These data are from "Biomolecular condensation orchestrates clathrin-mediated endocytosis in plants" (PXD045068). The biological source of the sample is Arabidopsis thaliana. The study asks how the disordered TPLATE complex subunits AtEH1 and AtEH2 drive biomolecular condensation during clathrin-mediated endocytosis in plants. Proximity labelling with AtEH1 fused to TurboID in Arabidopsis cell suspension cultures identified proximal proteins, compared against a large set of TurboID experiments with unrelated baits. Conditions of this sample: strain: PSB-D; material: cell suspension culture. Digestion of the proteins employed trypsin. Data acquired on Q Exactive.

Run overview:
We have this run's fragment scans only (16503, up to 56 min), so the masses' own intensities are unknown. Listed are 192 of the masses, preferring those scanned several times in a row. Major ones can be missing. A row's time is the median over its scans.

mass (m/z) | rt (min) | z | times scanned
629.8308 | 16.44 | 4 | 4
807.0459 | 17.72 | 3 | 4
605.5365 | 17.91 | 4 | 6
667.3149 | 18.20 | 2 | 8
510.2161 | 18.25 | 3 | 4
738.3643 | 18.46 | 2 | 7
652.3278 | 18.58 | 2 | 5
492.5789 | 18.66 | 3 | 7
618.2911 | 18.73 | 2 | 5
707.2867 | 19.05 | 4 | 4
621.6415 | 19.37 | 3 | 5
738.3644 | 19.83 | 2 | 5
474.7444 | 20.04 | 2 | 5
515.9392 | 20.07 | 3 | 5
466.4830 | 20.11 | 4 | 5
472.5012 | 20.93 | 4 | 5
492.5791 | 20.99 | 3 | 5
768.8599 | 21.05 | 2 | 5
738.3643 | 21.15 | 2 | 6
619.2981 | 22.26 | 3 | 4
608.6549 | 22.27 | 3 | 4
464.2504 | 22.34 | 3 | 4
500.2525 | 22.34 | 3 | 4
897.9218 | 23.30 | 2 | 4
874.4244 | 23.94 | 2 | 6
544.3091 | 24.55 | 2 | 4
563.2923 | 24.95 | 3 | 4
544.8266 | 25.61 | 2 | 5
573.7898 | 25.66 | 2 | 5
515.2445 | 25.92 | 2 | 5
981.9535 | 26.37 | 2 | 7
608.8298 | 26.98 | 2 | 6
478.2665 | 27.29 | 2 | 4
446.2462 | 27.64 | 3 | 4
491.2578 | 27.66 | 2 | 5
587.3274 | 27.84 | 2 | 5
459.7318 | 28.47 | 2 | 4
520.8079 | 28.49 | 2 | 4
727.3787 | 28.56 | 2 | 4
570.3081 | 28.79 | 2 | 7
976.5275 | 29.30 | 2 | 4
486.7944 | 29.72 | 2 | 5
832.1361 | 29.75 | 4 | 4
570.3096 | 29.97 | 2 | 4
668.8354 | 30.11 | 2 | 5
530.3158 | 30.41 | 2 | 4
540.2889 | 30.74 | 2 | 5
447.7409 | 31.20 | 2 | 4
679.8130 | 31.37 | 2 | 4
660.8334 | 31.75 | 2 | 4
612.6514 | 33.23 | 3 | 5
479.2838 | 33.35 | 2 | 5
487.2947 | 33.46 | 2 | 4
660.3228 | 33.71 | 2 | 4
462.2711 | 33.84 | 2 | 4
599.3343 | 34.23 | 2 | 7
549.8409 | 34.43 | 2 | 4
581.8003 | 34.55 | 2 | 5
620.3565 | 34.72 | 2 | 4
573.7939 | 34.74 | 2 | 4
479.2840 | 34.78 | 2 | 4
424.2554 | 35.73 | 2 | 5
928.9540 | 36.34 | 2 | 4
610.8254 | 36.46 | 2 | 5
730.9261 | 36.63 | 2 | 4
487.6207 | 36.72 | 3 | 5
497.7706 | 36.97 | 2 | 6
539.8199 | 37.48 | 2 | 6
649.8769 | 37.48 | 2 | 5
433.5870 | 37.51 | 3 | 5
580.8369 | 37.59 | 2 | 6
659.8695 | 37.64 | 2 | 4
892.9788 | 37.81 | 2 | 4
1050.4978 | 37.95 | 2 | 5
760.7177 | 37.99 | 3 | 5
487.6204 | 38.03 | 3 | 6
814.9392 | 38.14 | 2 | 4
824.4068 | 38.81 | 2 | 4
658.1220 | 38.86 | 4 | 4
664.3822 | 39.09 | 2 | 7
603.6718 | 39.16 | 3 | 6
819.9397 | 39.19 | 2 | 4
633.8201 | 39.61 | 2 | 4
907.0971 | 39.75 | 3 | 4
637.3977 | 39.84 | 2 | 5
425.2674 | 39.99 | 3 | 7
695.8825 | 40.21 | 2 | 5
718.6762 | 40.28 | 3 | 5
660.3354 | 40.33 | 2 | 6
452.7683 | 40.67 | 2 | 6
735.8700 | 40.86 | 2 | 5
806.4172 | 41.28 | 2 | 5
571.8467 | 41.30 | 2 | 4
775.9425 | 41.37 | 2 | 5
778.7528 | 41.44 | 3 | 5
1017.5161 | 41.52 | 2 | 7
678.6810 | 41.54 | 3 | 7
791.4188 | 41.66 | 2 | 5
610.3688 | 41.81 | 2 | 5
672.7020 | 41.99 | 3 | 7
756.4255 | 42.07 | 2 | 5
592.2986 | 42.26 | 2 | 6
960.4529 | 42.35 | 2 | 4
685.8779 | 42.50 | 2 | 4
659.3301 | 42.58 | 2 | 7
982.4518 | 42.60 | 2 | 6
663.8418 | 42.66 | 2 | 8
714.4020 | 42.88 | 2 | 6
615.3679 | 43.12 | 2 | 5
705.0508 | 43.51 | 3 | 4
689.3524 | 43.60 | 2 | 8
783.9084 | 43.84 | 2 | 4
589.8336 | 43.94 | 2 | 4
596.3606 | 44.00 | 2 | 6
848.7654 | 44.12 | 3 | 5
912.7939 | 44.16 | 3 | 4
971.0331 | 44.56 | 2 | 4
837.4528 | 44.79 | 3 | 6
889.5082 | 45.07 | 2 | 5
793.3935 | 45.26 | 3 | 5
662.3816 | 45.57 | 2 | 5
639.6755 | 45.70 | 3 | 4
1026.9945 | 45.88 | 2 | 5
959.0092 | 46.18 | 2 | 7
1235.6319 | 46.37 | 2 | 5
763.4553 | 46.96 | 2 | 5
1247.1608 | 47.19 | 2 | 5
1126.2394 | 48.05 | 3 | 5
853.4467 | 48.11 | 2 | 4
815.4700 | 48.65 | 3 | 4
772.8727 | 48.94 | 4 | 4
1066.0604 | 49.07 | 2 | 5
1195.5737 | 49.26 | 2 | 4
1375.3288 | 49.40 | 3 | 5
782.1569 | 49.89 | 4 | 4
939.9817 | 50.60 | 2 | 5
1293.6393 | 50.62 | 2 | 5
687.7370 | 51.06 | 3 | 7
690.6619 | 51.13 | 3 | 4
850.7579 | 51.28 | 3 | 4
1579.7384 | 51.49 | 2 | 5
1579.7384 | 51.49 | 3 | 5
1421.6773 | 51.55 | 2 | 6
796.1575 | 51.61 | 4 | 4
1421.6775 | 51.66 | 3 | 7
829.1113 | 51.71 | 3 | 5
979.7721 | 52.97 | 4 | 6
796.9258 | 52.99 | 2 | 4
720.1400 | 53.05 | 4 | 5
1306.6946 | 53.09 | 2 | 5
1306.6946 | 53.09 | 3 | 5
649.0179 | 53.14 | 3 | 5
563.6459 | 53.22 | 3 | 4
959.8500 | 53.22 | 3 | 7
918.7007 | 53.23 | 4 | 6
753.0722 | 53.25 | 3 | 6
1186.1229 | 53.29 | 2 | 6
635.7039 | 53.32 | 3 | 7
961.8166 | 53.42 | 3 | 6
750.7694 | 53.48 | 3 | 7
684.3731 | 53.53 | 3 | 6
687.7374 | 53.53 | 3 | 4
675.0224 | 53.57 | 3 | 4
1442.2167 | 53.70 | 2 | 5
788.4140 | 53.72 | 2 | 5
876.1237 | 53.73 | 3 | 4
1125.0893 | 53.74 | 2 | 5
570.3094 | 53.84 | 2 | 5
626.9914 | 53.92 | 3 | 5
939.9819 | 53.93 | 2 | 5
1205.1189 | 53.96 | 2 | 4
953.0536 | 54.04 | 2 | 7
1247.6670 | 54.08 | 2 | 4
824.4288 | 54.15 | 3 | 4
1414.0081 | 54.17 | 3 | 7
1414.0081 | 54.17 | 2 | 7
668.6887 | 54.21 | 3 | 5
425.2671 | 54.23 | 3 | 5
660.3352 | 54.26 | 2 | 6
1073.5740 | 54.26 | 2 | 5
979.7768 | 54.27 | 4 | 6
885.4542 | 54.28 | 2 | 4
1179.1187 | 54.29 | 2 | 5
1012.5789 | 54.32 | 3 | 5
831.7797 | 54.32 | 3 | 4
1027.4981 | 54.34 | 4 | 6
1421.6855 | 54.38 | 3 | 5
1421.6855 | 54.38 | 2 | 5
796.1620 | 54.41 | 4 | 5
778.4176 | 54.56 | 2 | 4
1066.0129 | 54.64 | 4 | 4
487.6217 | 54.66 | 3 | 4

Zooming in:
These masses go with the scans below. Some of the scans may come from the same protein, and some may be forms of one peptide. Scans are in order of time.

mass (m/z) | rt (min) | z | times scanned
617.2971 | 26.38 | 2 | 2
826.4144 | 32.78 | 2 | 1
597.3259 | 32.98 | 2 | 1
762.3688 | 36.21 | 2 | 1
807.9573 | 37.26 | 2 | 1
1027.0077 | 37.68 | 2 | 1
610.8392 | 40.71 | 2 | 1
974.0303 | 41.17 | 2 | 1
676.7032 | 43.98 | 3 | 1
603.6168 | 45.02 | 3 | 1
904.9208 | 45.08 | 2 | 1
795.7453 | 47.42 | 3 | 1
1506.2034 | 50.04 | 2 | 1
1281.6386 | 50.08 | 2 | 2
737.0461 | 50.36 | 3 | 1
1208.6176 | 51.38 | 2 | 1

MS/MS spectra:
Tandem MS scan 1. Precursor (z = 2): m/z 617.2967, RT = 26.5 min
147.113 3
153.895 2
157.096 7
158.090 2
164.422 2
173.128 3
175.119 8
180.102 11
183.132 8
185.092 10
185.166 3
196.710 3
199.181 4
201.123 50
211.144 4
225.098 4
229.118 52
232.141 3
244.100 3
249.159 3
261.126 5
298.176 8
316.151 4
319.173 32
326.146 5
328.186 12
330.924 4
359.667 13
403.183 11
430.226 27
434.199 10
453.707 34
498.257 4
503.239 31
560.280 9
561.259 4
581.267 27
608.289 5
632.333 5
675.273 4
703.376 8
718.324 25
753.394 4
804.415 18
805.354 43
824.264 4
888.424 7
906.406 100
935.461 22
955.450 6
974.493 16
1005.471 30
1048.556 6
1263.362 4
What it could be:
1) DLVTSHFDSGR	firm, 99%
Source protein: Coatomer subunit beta'-2 (At1g52360, Q9C827)
Matched peaks: 158.090 (y1-NH3) | 175.119 (y1) | 201.123 (a2) | 225.098 (SH internal) | 229.118 (b2) | 232.141 (y2) | 319.173 (y3) | 326.146 (TSH internal) | 328.186 (b3) | 359.667 (y6++) | 403.183 (y7++) | 434.199 (y4) | 453.707 (y8++) | 498.257 (b5-H2O) | 503.239 (y9++) | 581.267 (y5) | 608.289 (precursor-H2O++) | 718.324 (y6) | 805.354 (y7) | 906.406 (y8) | 1005.471 (y9)

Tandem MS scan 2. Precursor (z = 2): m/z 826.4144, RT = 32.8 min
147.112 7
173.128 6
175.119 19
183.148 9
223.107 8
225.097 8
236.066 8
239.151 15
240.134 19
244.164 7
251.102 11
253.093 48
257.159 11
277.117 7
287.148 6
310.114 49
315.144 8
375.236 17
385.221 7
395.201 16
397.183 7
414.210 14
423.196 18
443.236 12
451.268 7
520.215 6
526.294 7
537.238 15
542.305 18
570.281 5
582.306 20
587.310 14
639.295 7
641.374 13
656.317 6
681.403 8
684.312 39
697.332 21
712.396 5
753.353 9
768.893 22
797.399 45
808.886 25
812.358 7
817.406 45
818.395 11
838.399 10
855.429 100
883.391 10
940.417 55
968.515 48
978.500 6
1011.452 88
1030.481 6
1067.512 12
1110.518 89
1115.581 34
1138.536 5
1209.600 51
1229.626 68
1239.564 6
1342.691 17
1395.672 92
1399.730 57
What it could be:
1) KQWVVAGADDMYIR	good, 90%
2) KQWVVAGADDM(+15.99)FIR	speculative, 10%
More than one sequence is compatible with the scan.
Source protein: Coatomer subunit beta'-2 (At1g52360, Q9C827) (or a close relative)
Matched peaks for the first candidate: 175.119 (y1) | 239.151 (b2-H2O) | 240.134 (b2-NH3) | 257.159 (b2) | 287.148 (QW-CO internal) | 315.144 (QW internal) | 385.221 (b7++) | 414.210 (QWV internal) | 443.236 (b3) | 451.268 (y3) | 542.305 (b4) | 582.306 (y4) | 641.374 (b5) | 697.332 (y5) | 753.353 (y13-H2O++) | 812.358 (y6) | 817.406 (precursor-H2O++) | 883.391 (y7) | 940.417 (y8) | 1011.452 (y9) | 1110.518 (y10) | 1209.600 (y11) | 1395.672 (y12)
Probable co-eluting peptide: DHGINFIGPNPDSIR (2+), giving 253.093 (b2) | 310.114 (b3) | 375.236 (y3) | 423.196 (b4) | 537.238 (b5) | 587.310 (y5) | 684.312 (b6) | 855.429 (y8) | 968.515 (y9) | 1115.581 (y10) | 1229.626 (y11) | 1399.730 (y13)

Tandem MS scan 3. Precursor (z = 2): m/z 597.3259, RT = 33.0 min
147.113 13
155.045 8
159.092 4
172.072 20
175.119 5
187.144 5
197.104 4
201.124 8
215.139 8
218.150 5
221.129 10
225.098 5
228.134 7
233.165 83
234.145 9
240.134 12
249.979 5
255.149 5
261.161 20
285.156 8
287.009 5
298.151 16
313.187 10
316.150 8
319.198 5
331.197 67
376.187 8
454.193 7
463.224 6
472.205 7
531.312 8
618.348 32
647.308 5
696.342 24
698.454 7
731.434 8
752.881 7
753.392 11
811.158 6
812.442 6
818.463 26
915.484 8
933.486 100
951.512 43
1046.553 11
What it could be:
1) FLDSLSSLPSK	firm, 99%
Source protein: Protein CHROMATIN REMODELING 4 (CHR4, F4KBP5)
Matched peaks: 147.113 (y1) | 201.124 (SL internal) | 233.165 (a2) | 234.145 (y2) | 261.161 (b2) | 313.187 (y3-H2O) | 316.150 (LDS internal) | 331.197 (y3) | 376.187 (b3) | 463.224 (b4) | 531.312 (y5) | 618.348 (y6) | 731.434 (y7) | 818.463 (y8) | 915.484 (y9-H2O) | 933.486 (y9)

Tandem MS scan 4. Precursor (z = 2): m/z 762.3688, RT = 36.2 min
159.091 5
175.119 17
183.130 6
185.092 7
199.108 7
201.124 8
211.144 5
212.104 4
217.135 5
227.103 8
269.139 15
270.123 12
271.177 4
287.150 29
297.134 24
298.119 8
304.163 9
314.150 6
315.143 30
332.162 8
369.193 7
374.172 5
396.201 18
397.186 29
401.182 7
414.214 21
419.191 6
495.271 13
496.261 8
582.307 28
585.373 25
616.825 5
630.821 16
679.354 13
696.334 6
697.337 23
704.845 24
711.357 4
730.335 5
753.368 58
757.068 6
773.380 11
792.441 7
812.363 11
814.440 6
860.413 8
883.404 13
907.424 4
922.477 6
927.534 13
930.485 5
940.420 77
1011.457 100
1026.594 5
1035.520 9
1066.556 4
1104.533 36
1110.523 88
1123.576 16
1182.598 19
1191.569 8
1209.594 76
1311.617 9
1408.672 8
Relative to scan 2, the neutral mass is about 128.09 Da lighter. Shared peaks include that scan's y4, y5, y6, y7, y8, y9, y10 and y11. Moved by the same mass: that scan's b3 to 315.143 (b2 here), b4 to 414.214 (b3 here).
What it could be:
1) QWVVAGADDMYIR	fair, 80%
2) QWVVAGADDM(+15.99)FIR	speculative, 20%
More than one sequence is compatible with the scan.
Source protein: Coatomer subunit beta'-2 (At1g52360, Q9C827) (or a close relative), if the peptide is right
Matched peaks for the first candidate: 159.091 (imm. W) | 175.119 (y1) | 271.177 (y2-NH3) | 287.150 (a2) | 297.134 (b2-H2O) | 298.119 (b2-NH3) | 315.143 (b2) | 396.201 (b3-H2O) | 397.186 (b3-NH3) | 414.214 (b3) | 495.271 (b4-H2O) | 496.261 (b4-NH3) | 582.307 (y4) | 697.337 (y5) | 753.368 (precursor-H2O++) | 812.363 (y6) | 883.404 (y7) | 940.420 (y8) | 1011.457 (y9) | 1110.523 (y10) | 1209.594 (y11)

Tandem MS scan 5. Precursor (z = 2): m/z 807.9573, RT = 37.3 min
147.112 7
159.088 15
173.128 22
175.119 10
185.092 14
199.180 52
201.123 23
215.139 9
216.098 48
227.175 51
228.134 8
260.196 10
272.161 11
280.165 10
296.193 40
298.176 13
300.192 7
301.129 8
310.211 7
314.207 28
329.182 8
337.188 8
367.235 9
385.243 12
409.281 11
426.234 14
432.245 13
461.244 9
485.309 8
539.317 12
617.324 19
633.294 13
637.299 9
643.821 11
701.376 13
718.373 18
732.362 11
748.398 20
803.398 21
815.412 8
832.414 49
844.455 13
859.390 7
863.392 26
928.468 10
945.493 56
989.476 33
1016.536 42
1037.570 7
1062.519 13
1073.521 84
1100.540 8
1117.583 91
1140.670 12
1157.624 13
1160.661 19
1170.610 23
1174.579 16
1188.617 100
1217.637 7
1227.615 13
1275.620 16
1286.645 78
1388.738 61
What it could be:
1) LISIATAINTGQGDLK	firm, 99%
Source protein: Ubiquitin-activating enzyme E1 1 (UBA1, P93028)
Matched peaks: 147.112 (y1) | 173.128 (IS-CO internal) | 199.180 (a2) | 201.123 (IS internal) | 227.175 (b2) | 228.134 (IN internal) | 260.196 (y2) | 272.161 (SIA internal) | 296.193 (b3-H2O) | 314.207 (b3) | 385.243 (ISIA internal) | 409.281 (b4-H2O) | 432.245 (y4) | 617.324 (y6) | 718.373 (y7) | 832.414 (y8) | 928.468 (y9-NH3) | 945.493 (y9) | 1016.536 (y10) | 1117.583 (y11) | 1170.610 (y12-H2O) | 1188.617 (y12) | 1388.738 (y14)
Probable co-eluting peptide: TNIPSIWAVGDATNR (2+), giving 175.119 (y1) | 216.098 (b2) | 329.182 (b3) | 426.234 (b4) | 461.244 (y4) | 633.294 (y6) | 732.362 (y7) | 803.398 (y8) | 989.476 (y9) | 1286.645 (y12)

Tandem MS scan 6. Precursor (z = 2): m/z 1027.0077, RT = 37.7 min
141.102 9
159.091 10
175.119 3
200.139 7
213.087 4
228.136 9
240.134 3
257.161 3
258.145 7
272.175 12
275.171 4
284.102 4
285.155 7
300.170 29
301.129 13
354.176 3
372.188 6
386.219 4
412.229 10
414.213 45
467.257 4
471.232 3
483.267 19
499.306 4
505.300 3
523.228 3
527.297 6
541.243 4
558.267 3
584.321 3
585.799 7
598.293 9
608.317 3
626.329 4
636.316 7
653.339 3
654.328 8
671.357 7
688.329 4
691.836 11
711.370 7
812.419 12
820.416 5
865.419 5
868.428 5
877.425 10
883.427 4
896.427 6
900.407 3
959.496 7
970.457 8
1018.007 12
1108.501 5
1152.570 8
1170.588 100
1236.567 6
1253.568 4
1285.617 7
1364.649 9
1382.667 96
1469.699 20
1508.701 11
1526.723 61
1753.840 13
What it could be:
1) IWNLGSPDPNFTLDAHQK	firm, 99%
Source protein: Coatomer subunit beta'-2 (At1g52360, Q9C827) (or a close relative)
Matched peaks: 159.091 (imm. W) | 200.139 (NL-CO internal) | 213.087 (PD internal) | 228.136 (NL internal) | 257.161 (y2-H2O) | 258.145 (y2-NH3) | 272.175 (a2) | 275.171 (y2) | 285.155 (NLG internal) | 300.170 (b2) | 301.129 (WN internal) | 372.188 (NLGS internal) | 386.219 (a3) | 412.229 (y3) | 414.213 (b3) | 471.232 (WNLG internal) | 483.267 (y4) | 527.297 (b4) | 584.321 (b5) | 585.799 (y10++) | 598.293 (y5) | 653.339 (b6-H2O) | 654.328 (b6-NH3) | 671.357 (b6) | 688.329 (PNFTLD internal) | 691.836 (y12++) | 711.370 (y6) | 812.419 (y7) | 820.416 (y15++) | 865.419 (b8-H2O) | 868.428 (y16-H2O++) | 877.425 (y16++) | 883.427 (b8) | 959.496 (y8) | 970.457 (y17++) | 1018.007 (precursor-H2O++) | 1152.570 (y10-H2O) | 1170.588 (y10) | 1285.617 (y11) | 1364.649 (y12-H2O) | 1382.667 (y12) | 1469.699 (y13) | 1508.701 (y14-H2O) | 1526.723 (y14) | 1753.840 (y16)

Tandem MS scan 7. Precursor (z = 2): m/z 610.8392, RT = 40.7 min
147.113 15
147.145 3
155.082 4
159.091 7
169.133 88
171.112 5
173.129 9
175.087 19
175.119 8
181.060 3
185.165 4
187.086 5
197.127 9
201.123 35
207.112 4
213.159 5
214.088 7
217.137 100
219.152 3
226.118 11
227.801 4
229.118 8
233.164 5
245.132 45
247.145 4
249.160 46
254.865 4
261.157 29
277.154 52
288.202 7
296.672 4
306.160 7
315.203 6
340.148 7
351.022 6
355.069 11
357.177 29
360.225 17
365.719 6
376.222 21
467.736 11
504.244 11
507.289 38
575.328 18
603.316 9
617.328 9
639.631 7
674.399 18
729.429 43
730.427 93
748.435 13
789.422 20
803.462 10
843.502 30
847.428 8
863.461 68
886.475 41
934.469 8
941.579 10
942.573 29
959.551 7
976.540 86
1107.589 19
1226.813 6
What it could be:
1) LMLDQLFVNK	firm, 99%
Source protein: Protein CHROMATIN REMODELING 4 (CHR4, F4KBP5)
Matched peaks: 147.113 (y1) | 217.137 (a2) | 245.132 (b2) | 261.157 (y2) | 357.177 (LDQ internal) | 360.225 (y3) | 504.244 (DQLF internal) | 507.289 (y4) | 748.435 (y6) | 863.461 (y7) | 976.540 (y8) | 1107.589 (y9)

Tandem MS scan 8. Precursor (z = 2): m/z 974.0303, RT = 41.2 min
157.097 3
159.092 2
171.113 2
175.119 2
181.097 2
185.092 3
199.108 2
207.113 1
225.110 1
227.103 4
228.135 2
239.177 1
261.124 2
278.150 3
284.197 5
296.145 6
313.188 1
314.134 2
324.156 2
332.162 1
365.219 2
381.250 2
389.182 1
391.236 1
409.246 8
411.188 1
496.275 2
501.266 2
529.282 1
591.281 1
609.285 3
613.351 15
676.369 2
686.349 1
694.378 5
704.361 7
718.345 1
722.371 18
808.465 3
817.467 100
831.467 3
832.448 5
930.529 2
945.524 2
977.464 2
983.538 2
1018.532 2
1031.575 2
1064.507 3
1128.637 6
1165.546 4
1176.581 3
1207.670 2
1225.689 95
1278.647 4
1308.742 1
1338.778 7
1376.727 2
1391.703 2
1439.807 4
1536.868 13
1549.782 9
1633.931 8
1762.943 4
What it could be:
1) SPEPPTLPPTVSAIAQSVR	firm, 99%
Source protein: Protein CHROMATIN REMODELING 4 (CHR4, F4KBP5)
Matched peaks: 157.097 (a2) | 171.113 (PT-CO internal) | 175.119 (y1) | 181.097 (PT-H2O internal) | 185.092 (b2) | 199.108 (PT internal) | 227.103 (PE internal) | 313.188 (IAQ internal) | 314.134 (b3) | 324.156 (PEP internal) | 409.246 (PPTL internal) | 411.188 (b4) | 591.281 (b6-H2O) | 609.285 (b6) | 613.351 (y12++) | 694.378 (a7) | 704.361 (b7-H2O) | 722.371 (b7) | 808.465 (y16-H2O++) | 817.467 (y16++) | 831.467 (y8) | 930.529 (y9) | 1031.575 (y10) | 1128.637 (y11) | 1207.670 (y12-H2O) | 1225.689 (y12) | 1338.778 (y13) | 1439.807 (y14) | 1536.868 (y15) | 1633.931 (y16) | 1762.943 (y17)

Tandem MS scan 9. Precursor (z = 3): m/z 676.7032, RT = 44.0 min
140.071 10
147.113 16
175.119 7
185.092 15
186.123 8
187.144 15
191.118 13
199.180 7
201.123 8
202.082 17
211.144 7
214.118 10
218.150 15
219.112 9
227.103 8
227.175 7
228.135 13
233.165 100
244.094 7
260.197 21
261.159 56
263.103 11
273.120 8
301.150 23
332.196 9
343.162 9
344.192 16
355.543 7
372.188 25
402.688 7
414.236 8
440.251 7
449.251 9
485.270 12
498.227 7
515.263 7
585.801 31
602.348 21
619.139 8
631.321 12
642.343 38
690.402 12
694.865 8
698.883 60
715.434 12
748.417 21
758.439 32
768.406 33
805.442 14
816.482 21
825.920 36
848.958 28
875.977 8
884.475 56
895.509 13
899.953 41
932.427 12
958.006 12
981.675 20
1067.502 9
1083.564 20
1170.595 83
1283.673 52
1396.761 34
What it could be:
1) LFASNVLISGMHGLGAEIAK	firm, 99%
Source protein: Ubiquitin-activating enzyme E1 1 (UBA1, P93028)
Matched peaks: 147.113 (y1) | 186.123 (NV-CO internal) | 191.118 (FA-CO internal) | 199.180 (LI-CO internal) | 201.123 (y2-NH3) | 202.082 (SN internal) | 214.118 (NV internal) | 218.150 (y2) | 219.112 (FA internal) | 227.175 (LI internal) | 228.135 (GLG internal) | 233.165 (a2) | 261.159 (b2) | 273.120 (ASN internal) | 301.150 (SNV internal) | 332.196 (b3) | 372.188 (ASNV internal) | 414.236 (SNVL internal) | 515.263 (b5-H2O) | 585.801 (y12++) | 642.343 (y13++) | 698.883 (y14++) | 748.417 (y15++) | 758.439 (y8) | 805.442 (y16++) | 848.958 (y17++) | 884.475 (y18++) | 895.509 (y9) | 958.006 (y19++) | 1083.564 (y11) | 1170.595 (y12) | 1283.673 (y13) | 1396.761 (y14)

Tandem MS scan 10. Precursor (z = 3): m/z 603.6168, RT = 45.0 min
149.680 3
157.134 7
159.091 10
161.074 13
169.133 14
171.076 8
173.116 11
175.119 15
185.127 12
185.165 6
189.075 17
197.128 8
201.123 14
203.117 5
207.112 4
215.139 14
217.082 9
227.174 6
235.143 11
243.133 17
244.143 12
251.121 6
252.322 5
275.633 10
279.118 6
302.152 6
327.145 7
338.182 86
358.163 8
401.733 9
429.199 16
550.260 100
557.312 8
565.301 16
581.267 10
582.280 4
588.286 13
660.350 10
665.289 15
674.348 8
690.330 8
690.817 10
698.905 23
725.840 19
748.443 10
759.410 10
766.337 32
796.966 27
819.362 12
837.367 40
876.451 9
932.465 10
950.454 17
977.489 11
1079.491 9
What it could be:
1) GMIEDALEIATDPDYR	firm, 99%
Source protein: Coatomer subunit beta'-2 (At1g52360, Q9C827)
Matched peaks: 157.134 (AL-CO internal) | 161.074 (a2) | 175.119 (y1) | 185.127 (AL internal) | 215.139 (IE-CO internal) | 217.082 (TD internal) | 243.133 (IE internal) | 275.633 (y4++) | 302.152 (b3) | 338.182 (y2) | 429.199 (IEDA internal) | 550.260 (y4) | 588.286 (y10-NH3++) | 665.289 (y5) | 766.337 (y6) | 819.362 (y7-H2O) | 837.367 (y7) | 950.454 (y8) | 1079.491 (y9)

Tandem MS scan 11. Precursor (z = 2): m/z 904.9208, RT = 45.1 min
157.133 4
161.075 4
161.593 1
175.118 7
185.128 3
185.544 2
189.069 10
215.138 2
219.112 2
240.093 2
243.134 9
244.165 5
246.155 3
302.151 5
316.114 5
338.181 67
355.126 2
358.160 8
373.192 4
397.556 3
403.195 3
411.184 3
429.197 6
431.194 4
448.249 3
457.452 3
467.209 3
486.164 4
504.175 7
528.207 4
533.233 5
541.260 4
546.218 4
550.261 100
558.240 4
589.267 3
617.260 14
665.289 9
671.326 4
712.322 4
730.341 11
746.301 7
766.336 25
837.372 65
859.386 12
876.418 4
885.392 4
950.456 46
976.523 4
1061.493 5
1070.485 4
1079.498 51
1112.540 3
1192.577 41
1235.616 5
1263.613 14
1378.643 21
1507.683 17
The same neutral mass as scan 10, in a different charge state and at about the same time. The peaks in common include that scan's y1, y2, y4, y5, y6, y7, y8 and y9.
What it could be:
1) GMIEDALEIATDPDYR	firm, 99%
Source protein: Coatomer subunit beta'-2 (At1g52360, Q9C827)
Matched peaks: 157.133 (AL-CO internal) | 161.075 (a2) | 175.118 (y1) | 185.128 (AL internal) | 189.069 (b2) | 215.138 (IE-CO internal) | 243.134 (IE internal) | 302.151 (b3) | 316.114 (EDA internal) | 338.181 (y2) | 358.160 (IED internal) | 429.197 (IEDA internal) | 431.194 (b4) | 528.207 (b5-H2O) | 533.233 (y4-NH3) | 546.218 (b5) | 550.261 (y4) | 589.267 (a6) | 617.260 (b6) | 665.289 (y5) | 730.341 (b7) | 766.336 (y6) | 837.372 (y7) | 859.386 (b8) | 876.418 (y15++) | 950.456 (y8) | 1061.493 (y9-H2O) | 1079.498 (y9) | 1192.577 (y10) | 1263.613 (y11) | 1378.643 (y12) | 1507.683 (y13)

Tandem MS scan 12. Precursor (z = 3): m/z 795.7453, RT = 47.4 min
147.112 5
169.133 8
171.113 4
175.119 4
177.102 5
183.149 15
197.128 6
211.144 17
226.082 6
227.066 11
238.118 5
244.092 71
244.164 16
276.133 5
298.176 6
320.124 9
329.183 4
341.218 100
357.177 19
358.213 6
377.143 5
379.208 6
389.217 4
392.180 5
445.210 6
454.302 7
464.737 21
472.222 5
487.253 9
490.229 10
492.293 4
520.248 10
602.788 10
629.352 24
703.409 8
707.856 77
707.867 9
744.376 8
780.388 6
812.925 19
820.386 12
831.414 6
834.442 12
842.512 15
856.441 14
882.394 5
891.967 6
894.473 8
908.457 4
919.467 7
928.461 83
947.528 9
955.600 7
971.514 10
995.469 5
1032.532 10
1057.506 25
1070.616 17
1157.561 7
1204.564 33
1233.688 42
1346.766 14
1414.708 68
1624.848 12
What it could be:
1) LGFGDLASPLPLFEPSDHLGFR	firm, 99%
Source protein: Protein CHROMATIN REMODELING 4 (CHR4, F4KBP5)
Matched peaks: 171.113 (b2) | 175.119 (y1) | 183.149 (PL-CO internal) | 211.144 (PL internal) | 298.176 (SPL internal) | 320.124 (FGD internal) | 358.213 (PLF internal) | 377.143 (GFGD internal) | 379.208 (y3) | 464.737 (y8++) | 472.222 (b5-H2O) | 487.253 (PLFE internal) | 490.229 (b5) | 492.293 (y4) | 520.248 (y9-H2O++) | 602.788 (y10++) | 629.352 (y5) | 707.856 (y12++) | 744.376 (y6) | 812.925 (y14++) | 831.414 (y7) | 856.441 (y15++) | 891.967 (y16++) | 928.461 (y8) | 971.514 (b10) | 1032.532 (b20++) | 1057.506 (y9) | 1204.564 (y10) | 1414.708 (y12) | 1624.848 (y14)
Probable co-eluting peptide: DQIYDIFQLLPPK (2+), giving 147.112 (y1) | 244.092 (b2) | 244.164 (y2) | 341.218 (y3) | 357.177 (b3) | 454.302 (y4) | 842.512 (y7) | 955.600 (y8) | 1070.616 (y9) | 1233.688 (y10) | 1346.766 (y11)

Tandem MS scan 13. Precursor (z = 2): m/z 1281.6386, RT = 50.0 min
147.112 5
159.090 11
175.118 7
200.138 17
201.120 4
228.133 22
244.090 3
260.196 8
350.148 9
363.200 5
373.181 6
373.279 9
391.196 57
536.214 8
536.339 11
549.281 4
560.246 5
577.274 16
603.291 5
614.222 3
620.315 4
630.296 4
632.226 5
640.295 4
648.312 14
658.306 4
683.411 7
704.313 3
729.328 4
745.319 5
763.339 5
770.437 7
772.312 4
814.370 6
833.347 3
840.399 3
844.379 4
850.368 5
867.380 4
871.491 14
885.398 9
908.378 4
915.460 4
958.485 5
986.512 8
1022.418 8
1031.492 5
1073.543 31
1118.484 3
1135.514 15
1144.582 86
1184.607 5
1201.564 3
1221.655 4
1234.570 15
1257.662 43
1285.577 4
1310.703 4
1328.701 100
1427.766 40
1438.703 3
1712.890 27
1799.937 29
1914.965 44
What it could be:
1) NLYWADSGDLVAIASDTSFYILK	firm, 99%
Source protein: Coatomer subunit beta'-2 (At1g52360, Q9C827) (or a close relative)
Matched peaks: 147.112 (y1) | 159.090 (imm. W) | 200.138 (a2) | 228.133 (b2) | 260.196 (y2) | 350.148 (YW internal) | 363.200 (a3) | 373.181 (b3-H2O) | 373.279 (y3) | 391.196 (b3) | 536.214 (YWAD internal) | 536.339 (y4) | 549.281 (a4) | 560.246 (b4-NH3) | 577.274 (b4) | 620.315 (a5) | 630.296 (b5-H2O) | 648.312 (b5) | 683.411 (y5) | 745.319 (b6-H2O) | 763.339 (b6) | 770.437 (y6) | 833.347 (b7-NH3) | 850.368 (b7) | 871.491 (y7) | 986.512 (y8) | 1022.418 (b9) | 1073.543 (y9) | 1118.484 (b10-NH3) | 1135.514 (b10) | 1144.582 (y10) | 1234.570 (b11) | 1257.662 (y11) | 1310.703 (y12-H2O) | 1328.701 (y12) | 1427.766 (y13) | 1712.890 (y16) | 1799.937 (y17) | 1914.965 (y18)

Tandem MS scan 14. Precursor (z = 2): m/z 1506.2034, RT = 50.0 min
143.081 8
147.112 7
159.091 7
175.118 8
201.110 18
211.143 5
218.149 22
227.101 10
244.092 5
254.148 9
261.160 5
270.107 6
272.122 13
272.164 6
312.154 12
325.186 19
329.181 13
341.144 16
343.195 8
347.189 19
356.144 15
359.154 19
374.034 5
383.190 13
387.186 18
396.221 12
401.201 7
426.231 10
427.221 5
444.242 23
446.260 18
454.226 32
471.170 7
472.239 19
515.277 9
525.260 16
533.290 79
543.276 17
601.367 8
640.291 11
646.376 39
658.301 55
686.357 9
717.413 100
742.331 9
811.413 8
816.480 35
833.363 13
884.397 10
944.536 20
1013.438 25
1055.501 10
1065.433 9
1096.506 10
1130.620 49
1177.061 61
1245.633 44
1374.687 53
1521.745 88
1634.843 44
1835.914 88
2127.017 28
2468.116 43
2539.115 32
What it could be:
1) AAESLADPEEYSNLFEDWQVALSVEAK	firm, 99%
Source protein: Coatomer subunit beta'-2 (At1g52360, Q9C827)
Matched peaks: 143.081 (b2) | 147.112 (y1) | 159.091 (imm. W) | 218.149 (y2) | 227.101 (PE internal) | 261.160 (LF internal) | 272.122 (b3) | 329.181 (y3-H2O) | 341.144 (b4-H2O) | 347.189 (y3) | 356.144 (PEE internal) | 359.154 (b4) | 387.186 (SLAD internal) | 401.201 (AESL internal) | 444.242 (a5) | 446.260 (y4) | 454.226 (b5-H2O) | 471.170 (DPEE internal) | 472.239 (b5) | 515.277 (y5-H2O) | 525.260 (b6-H2O) | 533.290 (y5) | 543.276 (b6) | 640.291 (b7-H2O) | 646.376 (y6) | 658.301 (b7) | 717.413 (y7) | 816.480 (y8) | 884.397 (b9) | 944.536 (y9) | 1013.438 (b10) | 1055.501 (y18-H2O++) | 1130.620 (y10) | 1245.633 (y11) | 1374.687 (y12) | 1521.745 (y13) | 1634.843 (y14) | 1835.914 (y16)

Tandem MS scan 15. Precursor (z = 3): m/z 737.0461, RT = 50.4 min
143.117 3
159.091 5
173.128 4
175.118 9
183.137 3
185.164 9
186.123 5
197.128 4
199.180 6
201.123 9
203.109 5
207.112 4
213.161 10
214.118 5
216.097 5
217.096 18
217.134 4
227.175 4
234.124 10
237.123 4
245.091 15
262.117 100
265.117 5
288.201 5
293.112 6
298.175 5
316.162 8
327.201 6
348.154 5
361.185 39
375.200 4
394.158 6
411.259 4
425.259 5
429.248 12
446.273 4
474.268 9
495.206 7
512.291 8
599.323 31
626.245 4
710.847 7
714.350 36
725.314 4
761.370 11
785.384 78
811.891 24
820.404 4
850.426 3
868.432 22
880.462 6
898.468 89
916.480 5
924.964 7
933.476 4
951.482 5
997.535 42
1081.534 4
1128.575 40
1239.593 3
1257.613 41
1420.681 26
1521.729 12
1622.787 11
What it could be:
1) FNVLLTTYEMVLADSSHLR	firm, 99%
Source protein: Protein CHROMATIN REMODELING 4 (CHR4, F4KBP5)
Matched peaks: 175.118 (y1) | 185.164 (VL-CO internal) | 186.123 (NV-CO internal) | 199.180 (LL-CO internal) | 213.161 (VL internal) | 214.118 (NV internal) | 227.175 (LL internal) | 234.124 (a2) | 237.123 (TY-CO internal) | 245.091 (b2-NH3) | 262.117 (b2) | 265.117 (TY internal) | 288.201 (y2) | 293.112 (YE internal) | 327.201 (NVL internal) | 361.185 (b3) | 394.158 (TYE internal) | 425.259 (y3) | 446.273 (a4) | 474.268 (b4) | 495.206 (TTYE internal) | 512.291 (y4) | 599.323 (y5) | 710.847 (y12++) | 714.350 (y6) | 761.370 (y13++) | 785.384 (y7) | 811.891 (y14++) | 868.432 (y15++) | 880.462 (y8-H2O) | 898.468 (y8) | 997.535 (y9) | 1128.575 (y10) | 1257.613 (y11) | 1420.681 (y12) | 1521.729 (y13) | 1622.787 (y14)

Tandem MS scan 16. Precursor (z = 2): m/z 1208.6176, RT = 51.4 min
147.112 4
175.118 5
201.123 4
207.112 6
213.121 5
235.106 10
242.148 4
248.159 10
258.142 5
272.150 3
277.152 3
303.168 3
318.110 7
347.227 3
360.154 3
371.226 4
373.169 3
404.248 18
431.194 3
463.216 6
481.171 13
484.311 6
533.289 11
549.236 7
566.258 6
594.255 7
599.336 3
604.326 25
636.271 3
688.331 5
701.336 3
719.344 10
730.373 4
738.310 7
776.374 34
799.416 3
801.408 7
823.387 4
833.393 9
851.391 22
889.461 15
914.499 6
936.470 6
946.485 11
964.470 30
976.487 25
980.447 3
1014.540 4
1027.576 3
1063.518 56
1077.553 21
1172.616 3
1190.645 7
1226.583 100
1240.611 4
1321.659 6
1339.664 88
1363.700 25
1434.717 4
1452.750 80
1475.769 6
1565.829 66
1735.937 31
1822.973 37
What it could be:
1) YAMDLSGLLLLYSSLGDAEGVTK	firm, 99%
Source protein: Coatomer subunit beta'-2 (At1g52360, Q9C827)
Matched peaks: 147.112 (y1) | 201.123 (LS internal) | 207.112 (a2) | 235.106 (b2) | 248.159 (y2) | 258.142 (LSG internal) | 277.152 (LY internal) | 318.110 (AMD internal) | 347.227 (y3) | 360.154 (MDL internal) | 371.226 (LSGL internal) | 373.169 (DLSG internal) | 404.248 (y4) | 431.194 (AMDL internal) | 481.171 (b4) | 533.289 (y5) | 566.258 (a5) | 594.255 (b5) | 604.326 (y6) | 701.336 (y7-H2O) | 738.310 (b7) | 776.374 (y8) | 851.391 (b8) | 889.461 (y9) | 964.470 (b9) | 976.487 (y10) | 1063.518 (y11) | 1077.553 (b10) | 1190.645 (b11) | 1226.583 (y12) | 1321.659 (y13-H2O) | 1339.664 (y13) | 1452.750 (y14) | 1565.829 (y15) | 1735.937 (y17) | 1822.973 (y18)

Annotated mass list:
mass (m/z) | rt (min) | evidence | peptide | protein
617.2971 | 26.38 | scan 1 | DLVTSHFDSGR | At1g52360
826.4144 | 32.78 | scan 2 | KQWVVAGADDMYIR | At1g52360 (or a close relative)
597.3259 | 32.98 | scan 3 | FLDSLSSLPSK | CHR4
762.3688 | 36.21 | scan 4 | QWVVAGADDMYIR (uncertain) | At1g52360 (or a close relative), if the peptide is right
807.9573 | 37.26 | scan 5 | LISIATAINTGQGDLK | UBA1
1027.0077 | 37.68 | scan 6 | IWNLGSPDPNFTLDAHQK | At1g52360 (or a close relative)
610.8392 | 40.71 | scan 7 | LMLDQLFVNK | CHR4
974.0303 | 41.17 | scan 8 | SPEPPTLPPTVSAIAQSVR | CHR4
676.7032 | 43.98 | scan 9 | LFASNVLISGMHGLGAEIAK | UBA1
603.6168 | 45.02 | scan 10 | GMIEDALEIATDPDYR | At1g52360
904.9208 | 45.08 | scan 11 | GMIEDALEIATDPDYR | At1g52360
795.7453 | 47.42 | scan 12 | LGFGDLASPLPLFEPSDHLGFR | CHR4
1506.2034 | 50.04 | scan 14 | AAESLADPEEYSNLFEDWQVALSVEAK | At1g52360
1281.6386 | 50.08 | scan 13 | NLYWADSGDLVAIASDTSFYILK | At1g52360 (or a close relative)
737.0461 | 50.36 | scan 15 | FNVLLTTYEMVLADSSHLR | CHR4
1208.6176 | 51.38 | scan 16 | YAMDLSGLLLLYSSLGDAEGVTK | At1g52360

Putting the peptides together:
- Scans 1, 2, 6, 10, 11, 13, 14 and 16: 7 peptides of Coatomer subunit beta'-2 (At1g52360, Q9C827). These scans cover residues 69-82, 169-186, 468-490, 494-504, 630-645, 693-715 and 785-811 of its 926 residues. 3 of the peptides could also come from a close relative. Scan 4 may belong here too.
- Scans 3, 7, 8, 12 and 15: 5 peptides of Protein CHROMATIN REMODELING 4 (CHR4, F4KBP5). These scans cover residues 801-819, 1147-1156, 1756-1766, 1810-1831 and 1978-1996 of its 2223 residues.
- Scans 5 and 9: 2 peptides of Ubiquitin-activating enzyme E1 1 (UBA1, P93028). These scans cover residues 93-112 and 385-400 of its 1080 residues.